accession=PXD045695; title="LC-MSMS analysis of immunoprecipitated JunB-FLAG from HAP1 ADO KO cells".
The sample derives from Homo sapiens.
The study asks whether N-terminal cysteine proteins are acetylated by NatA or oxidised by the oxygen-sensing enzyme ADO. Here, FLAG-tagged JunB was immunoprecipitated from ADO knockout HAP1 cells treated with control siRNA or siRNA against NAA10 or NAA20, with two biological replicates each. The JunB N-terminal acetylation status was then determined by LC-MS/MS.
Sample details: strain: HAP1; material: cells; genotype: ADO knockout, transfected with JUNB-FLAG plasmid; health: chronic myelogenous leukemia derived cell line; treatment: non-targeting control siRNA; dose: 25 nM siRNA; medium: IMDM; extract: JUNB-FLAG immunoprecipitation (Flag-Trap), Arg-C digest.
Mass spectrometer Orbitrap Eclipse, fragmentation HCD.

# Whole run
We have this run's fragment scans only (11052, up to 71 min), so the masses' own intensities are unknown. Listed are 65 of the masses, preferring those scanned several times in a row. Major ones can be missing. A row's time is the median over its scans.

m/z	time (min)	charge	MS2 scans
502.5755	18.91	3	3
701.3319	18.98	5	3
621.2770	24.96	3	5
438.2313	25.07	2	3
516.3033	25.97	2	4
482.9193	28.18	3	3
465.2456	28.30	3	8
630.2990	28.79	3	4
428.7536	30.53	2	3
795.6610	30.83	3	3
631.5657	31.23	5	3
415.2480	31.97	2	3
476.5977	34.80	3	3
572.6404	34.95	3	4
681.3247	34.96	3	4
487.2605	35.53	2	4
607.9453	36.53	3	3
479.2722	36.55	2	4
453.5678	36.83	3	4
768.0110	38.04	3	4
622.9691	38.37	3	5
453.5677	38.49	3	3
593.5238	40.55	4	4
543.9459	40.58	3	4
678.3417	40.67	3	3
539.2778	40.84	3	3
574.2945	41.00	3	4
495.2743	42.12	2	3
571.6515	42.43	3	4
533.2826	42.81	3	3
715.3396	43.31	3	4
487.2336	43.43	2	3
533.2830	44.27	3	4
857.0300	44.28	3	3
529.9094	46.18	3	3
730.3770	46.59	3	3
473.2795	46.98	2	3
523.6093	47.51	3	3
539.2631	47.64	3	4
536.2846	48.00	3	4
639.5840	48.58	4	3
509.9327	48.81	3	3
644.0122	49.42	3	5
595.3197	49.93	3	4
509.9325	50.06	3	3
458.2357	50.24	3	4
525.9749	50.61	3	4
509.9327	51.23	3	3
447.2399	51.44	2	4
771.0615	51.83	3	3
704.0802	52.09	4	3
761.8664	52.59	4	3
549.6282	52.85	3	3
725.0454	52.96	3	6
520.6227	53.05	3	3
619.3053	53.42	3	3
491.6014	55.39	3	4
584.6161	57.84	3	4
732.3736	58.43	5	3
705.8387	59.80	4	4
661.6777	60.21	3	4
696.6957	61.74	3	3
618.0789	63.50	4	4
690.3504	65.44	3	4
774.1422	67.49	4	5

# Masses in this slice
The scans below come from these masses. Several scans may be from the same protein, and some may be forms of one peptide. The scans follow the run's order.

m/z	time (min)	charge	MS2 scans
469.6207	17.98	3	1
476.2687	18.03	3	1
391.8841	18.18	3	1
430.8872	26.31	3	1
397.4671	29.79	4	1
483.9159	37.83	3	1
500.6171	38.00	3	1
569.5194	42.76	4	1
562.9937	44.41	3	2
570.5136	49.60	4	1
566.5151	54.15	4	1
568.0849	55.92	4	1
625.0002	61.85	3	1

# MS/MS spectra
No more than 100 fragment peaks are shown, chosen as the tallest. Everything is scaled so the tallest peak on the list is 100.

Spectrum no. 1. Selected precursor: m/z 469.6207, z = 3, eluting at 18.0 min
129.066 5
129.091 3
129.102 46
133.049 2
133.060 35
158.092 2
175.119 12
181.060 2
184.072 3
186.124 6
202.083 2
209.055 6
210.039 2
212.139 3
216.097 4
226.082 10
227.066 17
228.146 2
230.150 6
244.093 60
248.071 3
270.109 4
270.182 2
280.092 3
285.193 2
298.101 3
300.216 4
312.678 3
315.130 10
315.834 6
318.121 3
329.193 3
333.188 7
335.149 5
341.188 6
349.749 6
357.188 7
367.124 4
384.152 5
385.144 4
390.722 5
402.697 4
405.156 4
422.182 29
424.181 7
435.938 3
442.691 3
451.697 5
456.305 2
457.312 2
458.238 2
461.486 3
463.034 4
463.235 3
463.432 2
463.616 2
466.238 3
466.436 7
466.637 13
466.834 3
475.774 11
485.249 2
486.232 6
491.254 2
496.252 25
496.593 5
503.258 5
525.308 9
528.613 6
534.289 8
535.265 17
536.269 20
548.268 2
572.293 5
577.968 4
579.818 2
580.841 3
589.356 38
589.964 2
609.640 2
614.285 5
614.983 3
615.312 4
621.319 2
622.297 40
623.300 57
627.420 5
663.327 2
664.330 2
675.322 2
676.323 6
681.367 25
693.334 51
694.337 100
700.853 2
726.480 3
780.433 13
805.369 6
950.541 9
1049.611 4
Peptide: TKKVGIVGKYGTR
Confidence: firm, 99%
Source protein: Large ribosomal subunit protein eL43 (RPL37A, P61513)
Ion assignments:
589.356: y11²⁺
681.367: y6
496.252: y4
780.433: y7
175.119: y1
475.774: y9²⁺
525.308: y10²⁺
950.541: y9
333.188: y3
230.150: b2
341.188: y6²⁺
390.722: y7²⁺
627.420: b6
1049.611: y10
580.841: y11-NH3²⁺
435.938: y12³⁺
312.678: y5²⁺
726.480: b7
212.139: b2-H2O
463.616: parent-H2O³⁺
457.312: b4
158.092: y1-NH3
270.182: int. VGI
456.305: b9²⁺
285.193: int. KVG

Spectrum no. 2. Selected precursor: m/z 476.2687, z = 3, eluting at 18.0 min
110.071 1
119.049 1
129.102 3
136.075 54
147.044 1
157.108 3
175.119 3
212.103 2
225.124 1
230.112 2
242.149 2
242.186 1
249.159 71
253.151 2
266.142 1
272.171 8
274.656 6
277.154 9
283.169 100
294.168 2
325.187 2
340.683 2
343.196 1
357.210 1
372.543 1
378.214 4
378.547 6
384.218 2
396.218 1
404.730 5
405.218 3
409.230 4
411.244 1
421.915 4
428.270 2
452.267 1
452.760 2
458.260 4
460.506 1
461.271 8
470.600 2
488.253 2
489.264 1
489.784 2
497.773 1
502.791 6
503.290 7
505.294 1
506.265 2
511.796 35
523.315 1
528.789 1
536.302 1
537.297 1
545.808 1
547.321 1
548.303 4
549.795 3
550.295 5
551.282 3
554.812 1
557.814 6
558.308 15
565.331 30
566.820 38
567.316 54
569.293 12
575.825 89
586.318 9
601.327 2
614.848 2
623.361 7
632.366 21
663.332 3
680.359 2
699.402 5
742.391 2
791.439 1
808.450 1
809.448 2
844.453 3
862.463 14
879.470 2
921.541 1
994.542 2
Peptide: YIQTLKDHRPR
Confidence: firm, 99%
Source protein: Chitinase domain-containing protein 1 (CHID1, Q9BWS9)
Ion assignments:
283.169: y4²⁺
575.825: y9²⁺
249.159: a2
136.075: Imm-Y
567.316: y9-NH3²⁺
566.820: y9-H2O²⁺
511.796: y8²⁺
565.331: y4
632.366: y10²⁺
862.463: b7
277.154: b2
272.171: y2
461.271: y7²⁺
503.290: y8-H2O²⁺ isotope
623.361: y10-H2O²⁺
274.656: y4-NH3²⁺
502.791: y8-H2O²⁺
404.730: y6²⁺
421.915: y10³⁺
458.260: int. TLKD
548.303: y4-NH3
175.119: y1
663.332: y5-NH3
157.108: y1-H2O
844.453: b7-H2O
384.218: y9³⁺
680.359: y5
340.683: y5²⁺
325.187: int. IQT-H2O
488.253: b4-H2O
212.103: int. QT-H2O
242.149: int. IQ
294.168: int. HR
452.760: y7-NH3²⁺
428.270: y3
230.112: int. QT
506.265: b4
411.244: y3-NH3
452.267: y7-H2O²⁺
242.186: int. LK
396.218: y6-NH3²⁺
110.071: Imm-H
921.541: y7
808.450: y6
547.321: y4-H2O
357.210: int. LKD
343.196: int. IQT

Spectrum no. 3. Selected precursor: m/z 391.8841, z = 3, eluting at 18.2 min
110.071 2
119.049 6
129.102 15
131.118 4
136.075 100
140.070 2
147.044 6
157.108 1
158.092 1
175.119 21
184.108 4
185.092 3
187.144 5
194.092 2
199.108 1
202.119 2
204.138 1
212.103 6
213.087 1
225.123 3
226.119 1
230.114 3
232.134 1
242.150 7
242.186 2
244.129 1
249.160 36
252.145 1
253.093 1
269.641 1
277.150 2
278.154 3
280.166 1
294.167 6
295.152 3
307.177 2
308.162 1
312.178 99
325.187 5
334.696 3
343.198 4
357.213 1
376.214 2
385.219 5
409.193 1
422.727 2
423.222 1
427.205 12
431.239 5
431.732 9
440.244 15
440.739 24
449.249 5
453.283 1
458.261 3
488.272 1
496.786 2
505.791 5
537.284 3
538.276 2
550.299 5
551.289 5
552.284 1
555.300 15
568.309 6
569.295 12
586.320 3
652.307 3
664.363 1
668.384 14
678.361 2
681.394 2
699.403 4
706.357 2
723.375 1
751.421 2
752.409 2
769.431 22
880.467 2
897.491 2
Compared with scan 2, the neutral mass is about 253.15 Da lighter. Recurring here: scan 2's y1. Shifted by that mass, divided by the ion's charge: that scan's y4 to 312.178 (y2 here), y5 to 427.205 (y3 here), y6 to 555.300 (y4 here), y6²⁺ to 278.154 (y4²⁺ here), y7 to 668.384 (y5 here).
Peptide: YIQTLKDHR
Confidence: firm, 99%
Source protein: Chitinase domain-containing protein 1 (CHID1, Q9BWS9)
Ion assignments:
136.075: Imm-Y
312.178: y2
249.160: a2
440.739: y7-NH3²⁺
769.431: y6
175.119: y1
440.244: y7-H2O²⁺
555.300: y4
668.384: y5
427.205: y3
431.732: b7²⁺
242.150: int. IQ
212.103: int. QT-H2O
294.167: y2-H2O
505.791: y8²⁺
449.249: y7²⁺
385.219: y6²⁺
325.187: int. IQT-H2O
343.198: int. IQT
334.696: y5²⁺
278.154: y4²⁺
230.114: int. QT
537.284: y4-H2O
458.261: int. TLKD
295.152: y2-NH3
110.071: Imm-H
897.491: y7
751.421: y6-H2O
880.467: y7-NH3
752.409: y6-NH3
242.186: int. LK
376.214: y6-H2O²⁺
202.119: int. QT-CO
538.276: y4-NH3
496.786: y8-H2O²⁺
269.641: y4-NH3²⁺
158.092: y1-NH3
423.222: b7-NH3²⁺
357.213: int. LKD
244.129: int. KD
409.193: y3-H2O
157.108: y1-H2O
253.093: int. DH

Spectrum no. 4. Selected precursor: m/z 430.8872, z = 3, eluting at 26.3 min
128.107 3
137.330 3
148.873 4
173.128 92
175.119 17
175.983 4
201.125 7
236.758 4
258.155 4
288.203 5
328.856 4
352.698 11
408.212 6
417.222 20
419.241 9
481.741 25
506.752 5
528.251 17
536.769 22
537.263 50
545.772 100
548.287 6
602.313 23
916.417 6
Peptide: SLQEEREMLR
Confidence: firm, 99%
Source protein: Codanin-1 (CDAN1, Q8IWY9)
Ion assignments:
545.772: y8²⁺
173.128: a2
537.263: y8-NH3²⁺
481.741: y7²⁺
602.313: y9²⁺
536.769: y8-H2O²⁺
417.222: y6²⁺
175.119: y1
352.698: y5²⁺
419.241: y3
201.125: b2
548.287: y4
408.212: y6-H2O²⁺
288.203: y2

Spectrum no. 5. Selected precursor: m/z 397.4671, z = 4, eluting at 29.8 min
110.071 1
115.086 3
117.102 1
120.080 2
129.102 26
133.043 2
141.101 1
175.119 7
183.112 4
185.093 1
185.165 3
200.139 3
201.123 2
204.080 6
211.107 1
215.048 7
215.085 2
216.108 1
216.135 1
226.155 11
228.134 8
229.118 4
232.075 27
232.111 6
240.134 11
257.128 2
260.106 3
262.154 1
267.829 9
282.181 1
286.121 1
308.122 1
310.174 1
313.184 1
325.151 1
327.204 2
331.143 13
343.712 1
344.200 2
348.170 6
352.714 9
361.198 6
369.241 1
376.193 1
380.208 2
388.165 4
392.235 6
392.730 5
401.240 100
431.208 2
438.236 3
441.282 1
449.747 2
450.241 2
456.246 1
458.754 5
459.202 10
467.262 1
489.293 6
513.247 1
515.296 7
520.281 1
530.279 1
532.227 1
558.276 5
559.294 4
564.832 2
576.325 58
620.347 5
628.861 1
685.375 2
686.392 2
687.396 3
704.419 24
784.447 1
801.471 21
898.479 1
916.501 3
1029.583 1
Peptide: AC[Carbamidomethyl]VQVLDPKSKWR
Confidence: firm, 99%
Source protein: Chitinase domain-containing protein 1 (CHID1, Q9BWS9)
Ion assignments:
401.240: y6²⁺
576.325: y4
232.075: b2
704.419: y5
801.471: y6
331.143: b3
226.155: int. PK
459.202: b4
267.829: y6³⁺
352.714: y5²⁺
228.134: int. VQ
175.119: y1
515.296: y8²⁺
232.111: int. C[Carbamidomethyl]V-CO
204.080: a2
361.198: y2
489.293: y3
392.235: y6-H2O²⁺
620.347: y10-NH3²⁺
392.730: y6-NH3²⁺
458.754: y7²⁺
229.118: int. LD
388.165: int. C[Carbamidomethyl]VQ
559.294: y4-NH3
916.501: y7
200.139: int. VQ-CO
260.106: int. C[Carbamidomethyl]V
687.396: y5-NH3
564.832: y9²⁺
344.200: y5-NH3²⁺
450.241: y7-NH3²⁺
201.123: int. LD-CO
133.043: Imm-C(cam)
327.204: int. VQV
449.747: y7-H2O²⁺
431.208: a4
456.246: int. QVLD
1029.583: y8
313.184: int. PKS
216.135: int. KS
441.282: int. PKSK
628.861: y10²⁺
784.447: y6-NH3
343.712: y5-H2O²⁺

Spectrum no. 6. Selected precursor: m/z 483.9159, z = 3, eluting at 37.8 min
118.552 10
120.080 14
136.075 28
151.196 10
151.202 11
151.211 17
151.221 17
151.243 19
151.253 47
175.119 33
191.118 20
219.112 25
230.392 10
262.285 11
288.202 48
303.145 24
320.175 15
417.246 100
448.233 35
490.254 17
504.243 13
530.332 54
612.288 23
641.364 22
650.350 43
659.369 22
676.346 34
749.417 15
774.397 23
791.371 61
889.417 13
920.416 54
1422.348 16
Peptide: YRQLDDEIELR
Confidence: firm, 99%
Source protein: Centrosome and spindle pole-associated protein 1 (CSPP1, Q1MSJ5)
Ion assignments:
417.246: y3
791.371: b6
530.332: y4
920.416: b7
288.202: y2
448.233: b3
676.346: b5
175.119: y1
136.075: Imm-Y
303.145: b2-NH3
774.397: y6
659.369: y5
641.364: y5-H2O
320.175: b2
889.417: y7

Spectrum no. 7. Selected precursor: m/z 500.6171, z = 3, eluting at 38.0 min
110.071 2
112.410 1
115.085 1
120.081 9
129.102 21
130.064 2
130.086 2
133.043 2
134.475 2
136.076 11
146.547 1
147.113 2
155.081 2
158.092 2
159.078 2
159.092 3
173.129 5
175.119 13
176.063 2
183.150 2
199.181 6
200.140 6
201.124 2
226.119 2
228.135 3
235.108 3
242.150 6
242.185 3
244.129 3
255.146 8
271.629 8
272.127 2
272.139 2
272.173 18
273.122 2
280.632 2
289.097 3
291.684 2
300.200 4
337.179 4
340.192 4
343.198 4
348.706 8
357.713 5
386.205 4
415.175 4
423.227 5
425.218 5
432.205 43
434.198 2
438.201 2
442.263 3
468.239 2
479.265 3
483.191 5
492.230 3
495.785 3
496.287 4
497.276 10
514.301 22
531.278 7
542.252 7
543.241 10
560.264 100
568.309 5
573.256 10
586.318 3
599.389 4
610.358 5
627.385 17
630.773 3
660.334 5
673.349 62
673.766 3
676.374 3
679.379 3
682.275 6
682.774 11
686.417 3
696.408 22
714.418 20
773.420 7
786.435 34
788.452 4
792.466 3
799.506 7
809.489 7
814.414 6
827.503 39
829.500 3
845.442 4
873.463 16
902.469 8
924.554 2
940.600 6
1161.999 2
Peptide: KIGTNLSLIQC[Carbamidomethyl]PR
Confidence: firm, 99%
Source protein: Mitochondrial fission regulator 1 (MTFR1, Q15390)
Ion assignments:
560.264: y4
673.349: y5
432.205: y3
827.503: b8
786.435: y6
514.301: b5
696.408: b7-H2O
714.418: b7
272.173: y2
627.385: b6
873.463: y7
175.119: y1
543.241: y4-NH3
497.276: b5-NH3
255.146: y2-NH3
348.706: b7-H2O²⁺
542.252: y4-H2O
799.506: a8
809.489: b8-H2O
242.150: int. IQ
200.140: int. NL-CO
357.713: b7²⁺
173.129: int. LS-CO
610.358: b6-NH3
337.179: y5²⁺
496.287: b5-H2O
386.205: int. IGTN
415.175: y3-NH3
599.389: a6
228.135: int. NL
242.185: b2
289.097: int. QC[Carbamidomethyl]
201.124: int. LS
158.092: y1-NH3
273.122: int. GTN
133.043: Imm-C(cam)
280.632: y4²⁺
159.078: int. GT

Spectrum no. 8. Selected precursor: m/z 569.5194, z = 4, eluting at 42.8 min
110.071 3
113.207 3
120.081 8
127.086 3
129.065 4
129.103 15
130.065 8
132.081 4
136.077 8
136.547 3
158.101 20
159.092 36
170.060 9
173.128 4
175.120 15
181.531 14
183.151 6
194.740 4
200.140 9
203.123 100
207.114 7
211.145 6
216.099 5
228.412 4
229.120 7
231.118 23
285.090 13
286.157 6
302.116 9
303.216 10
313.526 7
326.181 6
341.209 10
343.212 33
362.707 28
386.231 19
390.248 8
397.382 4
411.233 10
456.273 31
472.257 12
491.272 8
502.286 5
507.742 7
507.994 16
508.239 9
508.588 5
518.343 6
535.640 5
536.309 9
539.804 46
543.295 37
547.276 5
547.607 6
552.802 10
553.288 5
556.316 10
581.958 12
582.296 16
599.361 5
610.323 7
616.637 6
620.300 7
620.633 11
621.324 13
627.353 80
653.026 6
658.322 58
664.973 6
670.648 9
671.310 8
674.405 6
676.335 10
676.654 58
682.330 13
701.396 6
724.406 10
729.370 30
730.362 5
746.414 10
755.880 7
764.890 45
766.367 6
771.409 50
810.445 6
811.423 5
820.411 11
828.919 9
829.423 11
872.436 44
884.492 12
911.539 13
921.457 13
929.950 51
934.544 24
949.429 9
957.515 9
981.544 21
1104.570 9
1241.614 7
Peptide: MVWDSQASEHFFEYKKSR
Confidence: firm, 99%
Source protein: Chitinase domain-containing protein 1 (CHID1, Q9BWS9)
Ion assignments:
203.123: a2
929.950: y15²⁺
764.890: y12²⁺
872.436: y14²⁺
159.092: Imm-W
729.370: y11²⁺
231.118: b2
582.296: y14³⁺ isotope
175.120: y1
621.324: y9²⁺
682.330: y16³⁺
581.958: y14³⁺
829.423: y13²⁺ isotope
620.633: y15³⁺ isotope
820.411: y13-NH3²⁺
341.209: y5²⁺
552.802: y8²⁺
828.919: y13²⁺
957.515: y7
136.077: Imm-Y
390.248: y3
120.081: Imm-F
620.300: y15³⁺
755.880: y12-H2O²⁺
518.343: y4
810.445: y6
110.071: Imm-H
Probable co-eluting peptide: KNEALAPPLLDAEPAR, charge 3, m/z 568.98; its peaks: y3 343.212, y4 472.257, y5 543.295, b5 556.316, b6 627.353, y6 658.322, b7 724.406, y7 771.409, y8 884.492, b9 934.544, y9 981.544

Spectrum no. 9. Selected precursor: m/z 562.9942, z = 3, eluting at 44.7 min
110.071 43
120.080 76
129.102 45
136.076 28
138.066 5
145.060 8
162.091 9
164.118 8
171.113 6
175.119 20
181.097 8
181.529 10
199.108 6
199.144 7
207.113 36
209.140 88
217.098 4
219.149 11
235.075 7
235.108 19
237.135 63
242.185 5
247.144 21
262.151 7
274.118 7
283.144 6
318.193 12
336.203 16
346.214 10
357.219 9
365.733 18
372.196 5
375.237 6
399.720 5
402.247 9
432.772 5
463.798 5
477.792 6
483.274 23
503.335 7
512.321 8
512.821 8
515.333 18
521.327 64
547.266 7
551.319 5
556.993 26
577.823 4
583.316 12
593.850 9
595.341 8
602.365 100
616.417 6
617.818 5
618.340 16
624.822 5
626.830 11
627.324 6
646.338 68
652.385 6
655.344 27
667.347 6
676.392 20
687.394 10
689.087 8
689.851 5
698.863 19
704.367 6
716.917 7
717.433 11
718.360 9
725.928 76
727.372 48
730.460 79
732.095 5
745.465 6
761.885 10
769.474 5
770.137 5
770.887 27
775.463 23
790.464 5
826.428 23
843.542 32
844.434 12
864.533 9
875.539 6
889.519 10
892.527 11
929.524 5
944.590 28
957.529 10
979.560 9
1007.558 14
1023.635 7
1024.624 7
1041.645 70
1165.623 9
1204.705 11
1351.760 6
Peptide: HVVFYPTLKSLQVR
Confidence: firm, 99%
Source protein: Chitinase domain-containing protein 1 (CHID1, Q9BWS9)
Ion assignments:
602.365: y5
209.140: a2
730.460: y6
120.080: Imm-F
725.928: y12²⁺
1041.645: y9
646.338: b5
521.327: y9²⁺
237.135: b2
110.071: Imm-H
843.542: y7
944.590: y8
136.076: Imm-Y
556.993: parent-H2O³⁺
826.428: b7-H2O
775.463: y13²⁺
483.274: b4
247.144: int. VF
676.392: y11²⁺
175.119: y1
365.733: y6²⁺
515.333: y4
618.340: a5
336.203: b3
844.434: b7
318.193: b3-H2O
219.149: int. VF-CO
1204.705: y10
346.214: int. VVF
957.529: b8
402.247: y3
357.219: y6-NH3²⁺
593.850: y10-H2O²⁺
512.821: y9-H2O²⁺ isotope
512.321: y9-H2O²⁺
181.097: int. PT-H2O
1023.635: y9-H2O
199.144: int. VV
1024.624: y9-NH3
716.917: y12-H2O²⁺
199.108: int. PT
1351.760: y11
171.113: int. PT-CO
463.798: y8-H2O²⁺
242.185: int. LK
929.524: a8
372.196: b6²⁺
577.823: b10-H2O²⁺

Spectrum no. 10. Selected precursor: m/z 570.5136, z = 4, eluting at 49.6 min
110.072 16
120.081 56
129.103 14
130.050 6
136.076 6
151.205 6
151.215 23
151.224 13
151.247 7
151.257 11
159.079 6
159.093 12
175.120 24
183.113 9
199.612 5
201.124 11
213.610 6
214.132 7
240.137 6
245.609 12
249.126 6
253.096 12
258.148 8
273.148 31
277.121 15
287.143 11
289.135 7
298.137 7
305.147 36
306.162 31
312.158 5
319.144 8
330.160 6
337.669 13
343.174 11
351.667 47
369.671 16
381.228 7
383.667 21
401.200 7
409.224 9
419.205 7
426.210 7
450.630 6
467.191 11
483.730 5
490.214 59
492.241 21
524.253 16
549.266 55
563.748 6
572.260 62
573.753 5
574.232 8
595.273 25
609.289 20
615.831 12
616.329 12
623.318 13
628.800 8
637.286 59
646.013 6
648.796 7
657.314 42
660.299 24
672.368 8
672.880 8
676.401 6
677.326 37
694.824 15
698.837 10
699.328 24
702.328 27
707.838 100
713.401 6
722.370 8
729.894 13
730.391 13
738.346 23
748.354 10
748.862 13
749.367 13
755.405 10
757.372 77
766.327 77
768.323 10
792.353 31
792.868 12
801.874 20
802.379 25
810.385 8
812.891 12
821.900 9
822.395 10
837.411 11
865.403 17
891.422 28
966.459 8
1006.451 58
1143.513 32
Peptide: GREM[Oxidation]FEVTGLHDVDQGWMR
Confidence: firm, 99%
Source protein: Chitinase domain-containing protein 1 (CHID1, Q9BWS9)
Ion assignments:
707.838: y12²⁺
757.372: y13²⁺
766.327: b6
572.260: y9²⁺
490.214: b4
637.286: b5
1006.451: y8
120.081: Imm-F
549.266: y4
657.314: y11²⁺
677.326: y5
1143.513: y9
792.353: y6
306.162: y2
891.422: y7
702.328: b6-CH4SO
802.379: b14²⁺ isotope
660.299: y5-NH3
175.120: y1
699.328: y12-NH3²⁺
383.667: b6²⁺
492.241: y3
609.289: a5
801.874: b14²⁺
865.403: b7
110.072: Imm-H
277.121: int. FE
694.824: b12²⁺
749.367: y13-NH3²⁺ isotope
748.862: y13-NH3²⁺
812.891: y14-H2O²⁺
159.093: Imm-W
253.096: int. HD
792.868: b14-H2O²⁺
245.609: b4²⁺
467.191: int. HDVD
201.124: int. VT
343.174: b3
822.395: y14²⁺ isotope
698.837: y12-H2O²⁺
183.113: int. VT-H2O
409.224: int. TGLH
821.900: y14²⁺
258.148: int. VTG
628.800: y10²⁺
319.144: b5²⁺
214.132: b2
648.796: y11-NH3²⁺
289.135: y2-NH3
249.126: int. FE-CO
240.137: int. VTG-H2O
159.079: int. TG
563.748: y9-NH3²⁺
483.730: b8²⁺

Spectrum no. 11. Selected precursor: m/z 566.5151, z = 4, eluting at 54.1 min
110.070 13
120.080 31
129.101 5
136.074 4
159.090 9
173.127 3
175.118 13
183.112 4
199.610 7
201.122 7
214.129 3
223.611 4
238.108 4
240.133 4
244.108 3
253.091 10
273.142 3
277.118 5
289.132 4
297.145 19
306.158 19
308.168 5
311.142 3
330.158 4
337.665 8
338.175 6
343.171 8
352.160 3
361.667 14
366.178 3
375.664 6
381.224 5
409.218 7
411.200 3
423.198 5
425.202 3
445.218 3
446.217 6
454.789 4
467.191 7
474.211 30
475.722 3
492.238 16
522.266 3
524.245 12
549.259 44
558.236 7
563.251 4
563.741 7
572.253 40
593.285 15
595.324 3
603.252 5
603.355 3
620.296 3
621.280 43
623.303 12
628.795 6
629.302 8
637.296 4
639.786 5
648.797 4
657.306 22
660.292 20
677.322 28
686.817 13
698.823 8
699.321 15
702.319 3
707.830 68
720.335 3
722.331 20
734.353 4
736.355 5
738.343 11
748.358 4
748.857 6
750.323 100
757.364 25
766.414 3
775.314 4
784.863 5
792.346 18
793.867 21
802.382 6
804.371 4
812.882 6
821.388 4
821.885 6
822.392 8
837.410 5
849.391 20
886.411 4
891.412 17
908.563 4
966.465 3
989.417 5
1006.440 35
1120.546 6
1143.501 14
Compared with scan 10, the neutral mass is about 15.99 Da lighter. The peaks in common include that scan's y8, y9, y9²⁺, y10²⁺, y11²⁺, y12²⁺, y13²⁺ and y14²⁺. Moved by the same mass, divided by the ion's charge: scan 10's b4 to 474.211, b5 to 621.280, b5²⁺ to 311.142, b6 to 750.323, b6²⁺ to 375.664.
Peptide: GREMFEVTGLHDVDQGWMR
Confidence: firm, 99%
Source protein: Chitinase domain-containing protein 1 (CHID1, Q9BWS9)
Ion assignments:
750.323: b6
707.830: y12²⁺
549.259: y4
621.280: b5
572.253: y9²⁺
1006.440: y8
120.080: Imm-F
474.211: b4
677.322: y5
757.364: y13²⁺
657.306: y11²⁺
793.867: b14²⁺
660.292: y5-NH3
849.391: b7
722.331: a6
306.158: y2
792.346: y6
891.412: y7
492.238: y3
593.285: a5
699.321: y12-NH3²⁺
1143.501: y9
175.118: y1
686.817: b12²⁺
110.070: Imm-H
253.091: int. HD
159.090: Imm-W
343.171: b3
822.392: y14²⁺ isotope
698.823: y12-H2O²⁺
629.302: b11²⁺
563.741: y9-NH3²⁺
467.191: int. HDVD
201.122: int. VT
409.218: int. TGLH
446.217: a4
748.857: y13-NH3²⁺
1120.546: b10
821.885: y14²⁺
628.795: y10²⁺
812.882: y14-H2O²⁺
375.664: b6²⁺
423.198: int. GLHD
277.118: int. FE
989.417: y8-NH3
784.863: b14-H2O²⁺
736.355: b13²⁺
563.251: y9-H2O²⁺
748.358: y13-H2O²⁺
289.132: y2-NH3
648.797: y11-NH3²⁺
886.411: b16²⁺
238.108: y3-NH3²⁺
775.314: y6-NH3
183.112: int. VT-H2O
352.160: int. HDV
244.108: int. GW
173.127: int. VT-CO
425.202: b7²⁺
366.178: int. LHD
475.722: b8²⁺
214.129: b2
311.142: b5²⁺
620.296: b11-H2O²⁺

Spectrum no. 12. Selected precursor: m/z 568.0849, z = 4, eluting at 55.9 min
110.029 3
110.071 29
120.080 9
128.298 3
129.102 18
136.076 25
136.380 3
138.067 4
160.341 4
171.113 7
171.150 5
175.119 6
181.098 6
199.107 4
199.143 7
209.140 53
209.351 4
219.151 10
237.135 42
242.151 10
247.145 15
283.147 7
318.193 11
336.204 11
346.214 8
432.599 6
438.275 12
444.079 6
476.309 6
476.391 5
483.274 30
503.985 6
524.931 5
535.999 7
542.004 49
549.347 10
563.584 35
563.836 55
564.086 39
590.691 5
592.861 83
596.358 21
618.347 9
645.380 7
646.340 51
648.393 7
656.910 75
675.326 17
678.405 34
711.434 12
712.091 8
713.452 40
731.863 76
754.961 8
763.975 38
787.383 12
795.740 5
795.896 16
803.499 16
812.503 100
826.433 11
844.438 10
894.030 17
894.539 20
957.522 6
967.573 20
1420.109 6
Against scan 9, this peptide measures about 582.35 Da heavier. Recurring here: that scan's b2, b3, b4, b5, b7, b8 and y1. Moved by the same mass, divided by the ion's charge: that scan's y6²⁺ to 656.910 (y11²⁺ here), y9²⁺ to 812.503 (y14²⁺ here), y11²⁺ to 967.573 (y16²⁺ here).
Peptide: HVVFYPTLKSLQVRLELAR
Confidence: firm, 99%
Source protein: Chitinase domain-containing protein 1 (CHID1, Q9BWS9)
Ion assignments:
812.503: y14²⁺
592.861: y10²⁺
656.910: y11²⁺
563.836: parent-NH3⁴⁺
209.140: a2
646.340: b5
542.004: y14³⁺
237.135: b2
713.452: y12²⁺
564.086: parent-NH3⁴⁺ isotope
763.975: y13²⁺
563.584: parent-H2O⁴⁺
678.405: y17³⁺
483.274: b4
110.071: Imm-H
136.076: Imm-Y
596.358: y15³⁺
894.539: y15²⁺ isotope
967.573: y16²⁺
894.030: y15²⁺
803.499: y14-H2O²⁺
247.145: int. VF
711.434: y18³⁺
438.275: y11³⁺
826.433: b7-H2O
336.204: b3
318.193: b3-H2O
219.151: int. VF-CO
844.438: b7
242.151: int. LQ
549.347: y9²⁺
618.347: a5
120.080: Imm-F
346.214: int. VVF
199.143: int. VV
648.393: y11-NH3²⁺
171.113: int. PT-CO
645.380: y16³⁺
175.119: y1
181.098: int. PT-H2O
957.522: b8
171.150: int. VV-CO
199.107: int. PT

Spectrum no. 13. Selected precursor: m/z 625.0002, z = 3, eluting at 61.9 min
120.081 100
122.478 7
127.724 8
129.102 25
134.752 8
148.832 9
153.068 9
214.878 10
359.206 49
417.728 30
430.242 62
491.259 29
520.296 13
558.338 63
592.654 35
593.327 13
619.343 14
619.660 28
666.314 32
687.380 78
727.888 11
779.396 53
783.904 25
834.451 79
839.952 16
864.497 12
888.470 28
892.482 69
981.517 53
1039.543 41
Peptide: PPLQDDLLFFEKAPSR
Confidence: firm, 99%
Source protein: Mitochondrial fission regulator 1 (MTFR1, Q15390)
Ion assignments:
120.081: Imm-F
834.451: y7
687.380: y6
892.482: b8
558.338: y5
430.242: y4
779.396: b7
981.517: y8
359.206: y3
1039.543: b9
592.654: y15³⁺
666.314: b6
417.728: y7²⁺
491.259: y8²⁺
888.470: y15²⁺
839.952: y14²⁺

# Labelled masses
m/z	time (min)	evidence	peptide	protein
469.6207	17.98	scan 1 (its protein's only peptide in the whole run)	TKKVGIVGKYGTR	RPL37A (rests on one peptide)
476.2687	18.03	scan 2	YIQTLKDHRPR	CHID1
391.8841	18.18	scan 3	YIQTLKDHR	CHID1
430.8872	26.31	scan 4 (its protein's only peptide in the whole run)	SLQEEREMLR	CDAN1 (rests on one peptide)
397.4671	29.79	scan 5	AC[Carbamidomethyl]VQVLDPKSKWR	CHID1
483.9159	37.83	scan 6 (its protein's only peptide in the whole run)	YRQLDDEIELR	CSPP1 (rests on one peptide)
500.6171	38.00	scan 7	KIGTNLSLIQC[Carbamidomethyl]PR	MTFR1
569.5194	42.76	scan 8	MVWDSQASEHFFEYKKSR	CHID1
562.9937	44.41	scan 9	HVVFYPTLKSLQVR	CHID1
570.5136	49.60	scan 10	GREM[Oxidation]FEVTGLHDVDQGWMR	CHID1
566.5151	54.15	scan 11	GREMFEVTGLHDVDQGWMR	CHID1
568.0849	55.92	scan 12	HVVFYPTLKSLQVRLELAR	CHID1
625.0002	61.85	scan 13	PPLQDDLLFFEKAPSR	MTFR1

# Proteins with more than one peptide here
- Scans 2, 3, 5, 8, 9, 10, 11 and 12: 7 peptides of Chitinase domain-containing protein 1 (CHID1, Q9BWS9). These scans cover residues 117-135, 280-292, 321-349 and 353-371 of its 393 residues.
- Scans 7 and 13: 2 peptides of Mitochondrial fission regulator 1 (MTFR1, Q15390). These scans cover residues 39-51 and 101-116 of its 333 residues.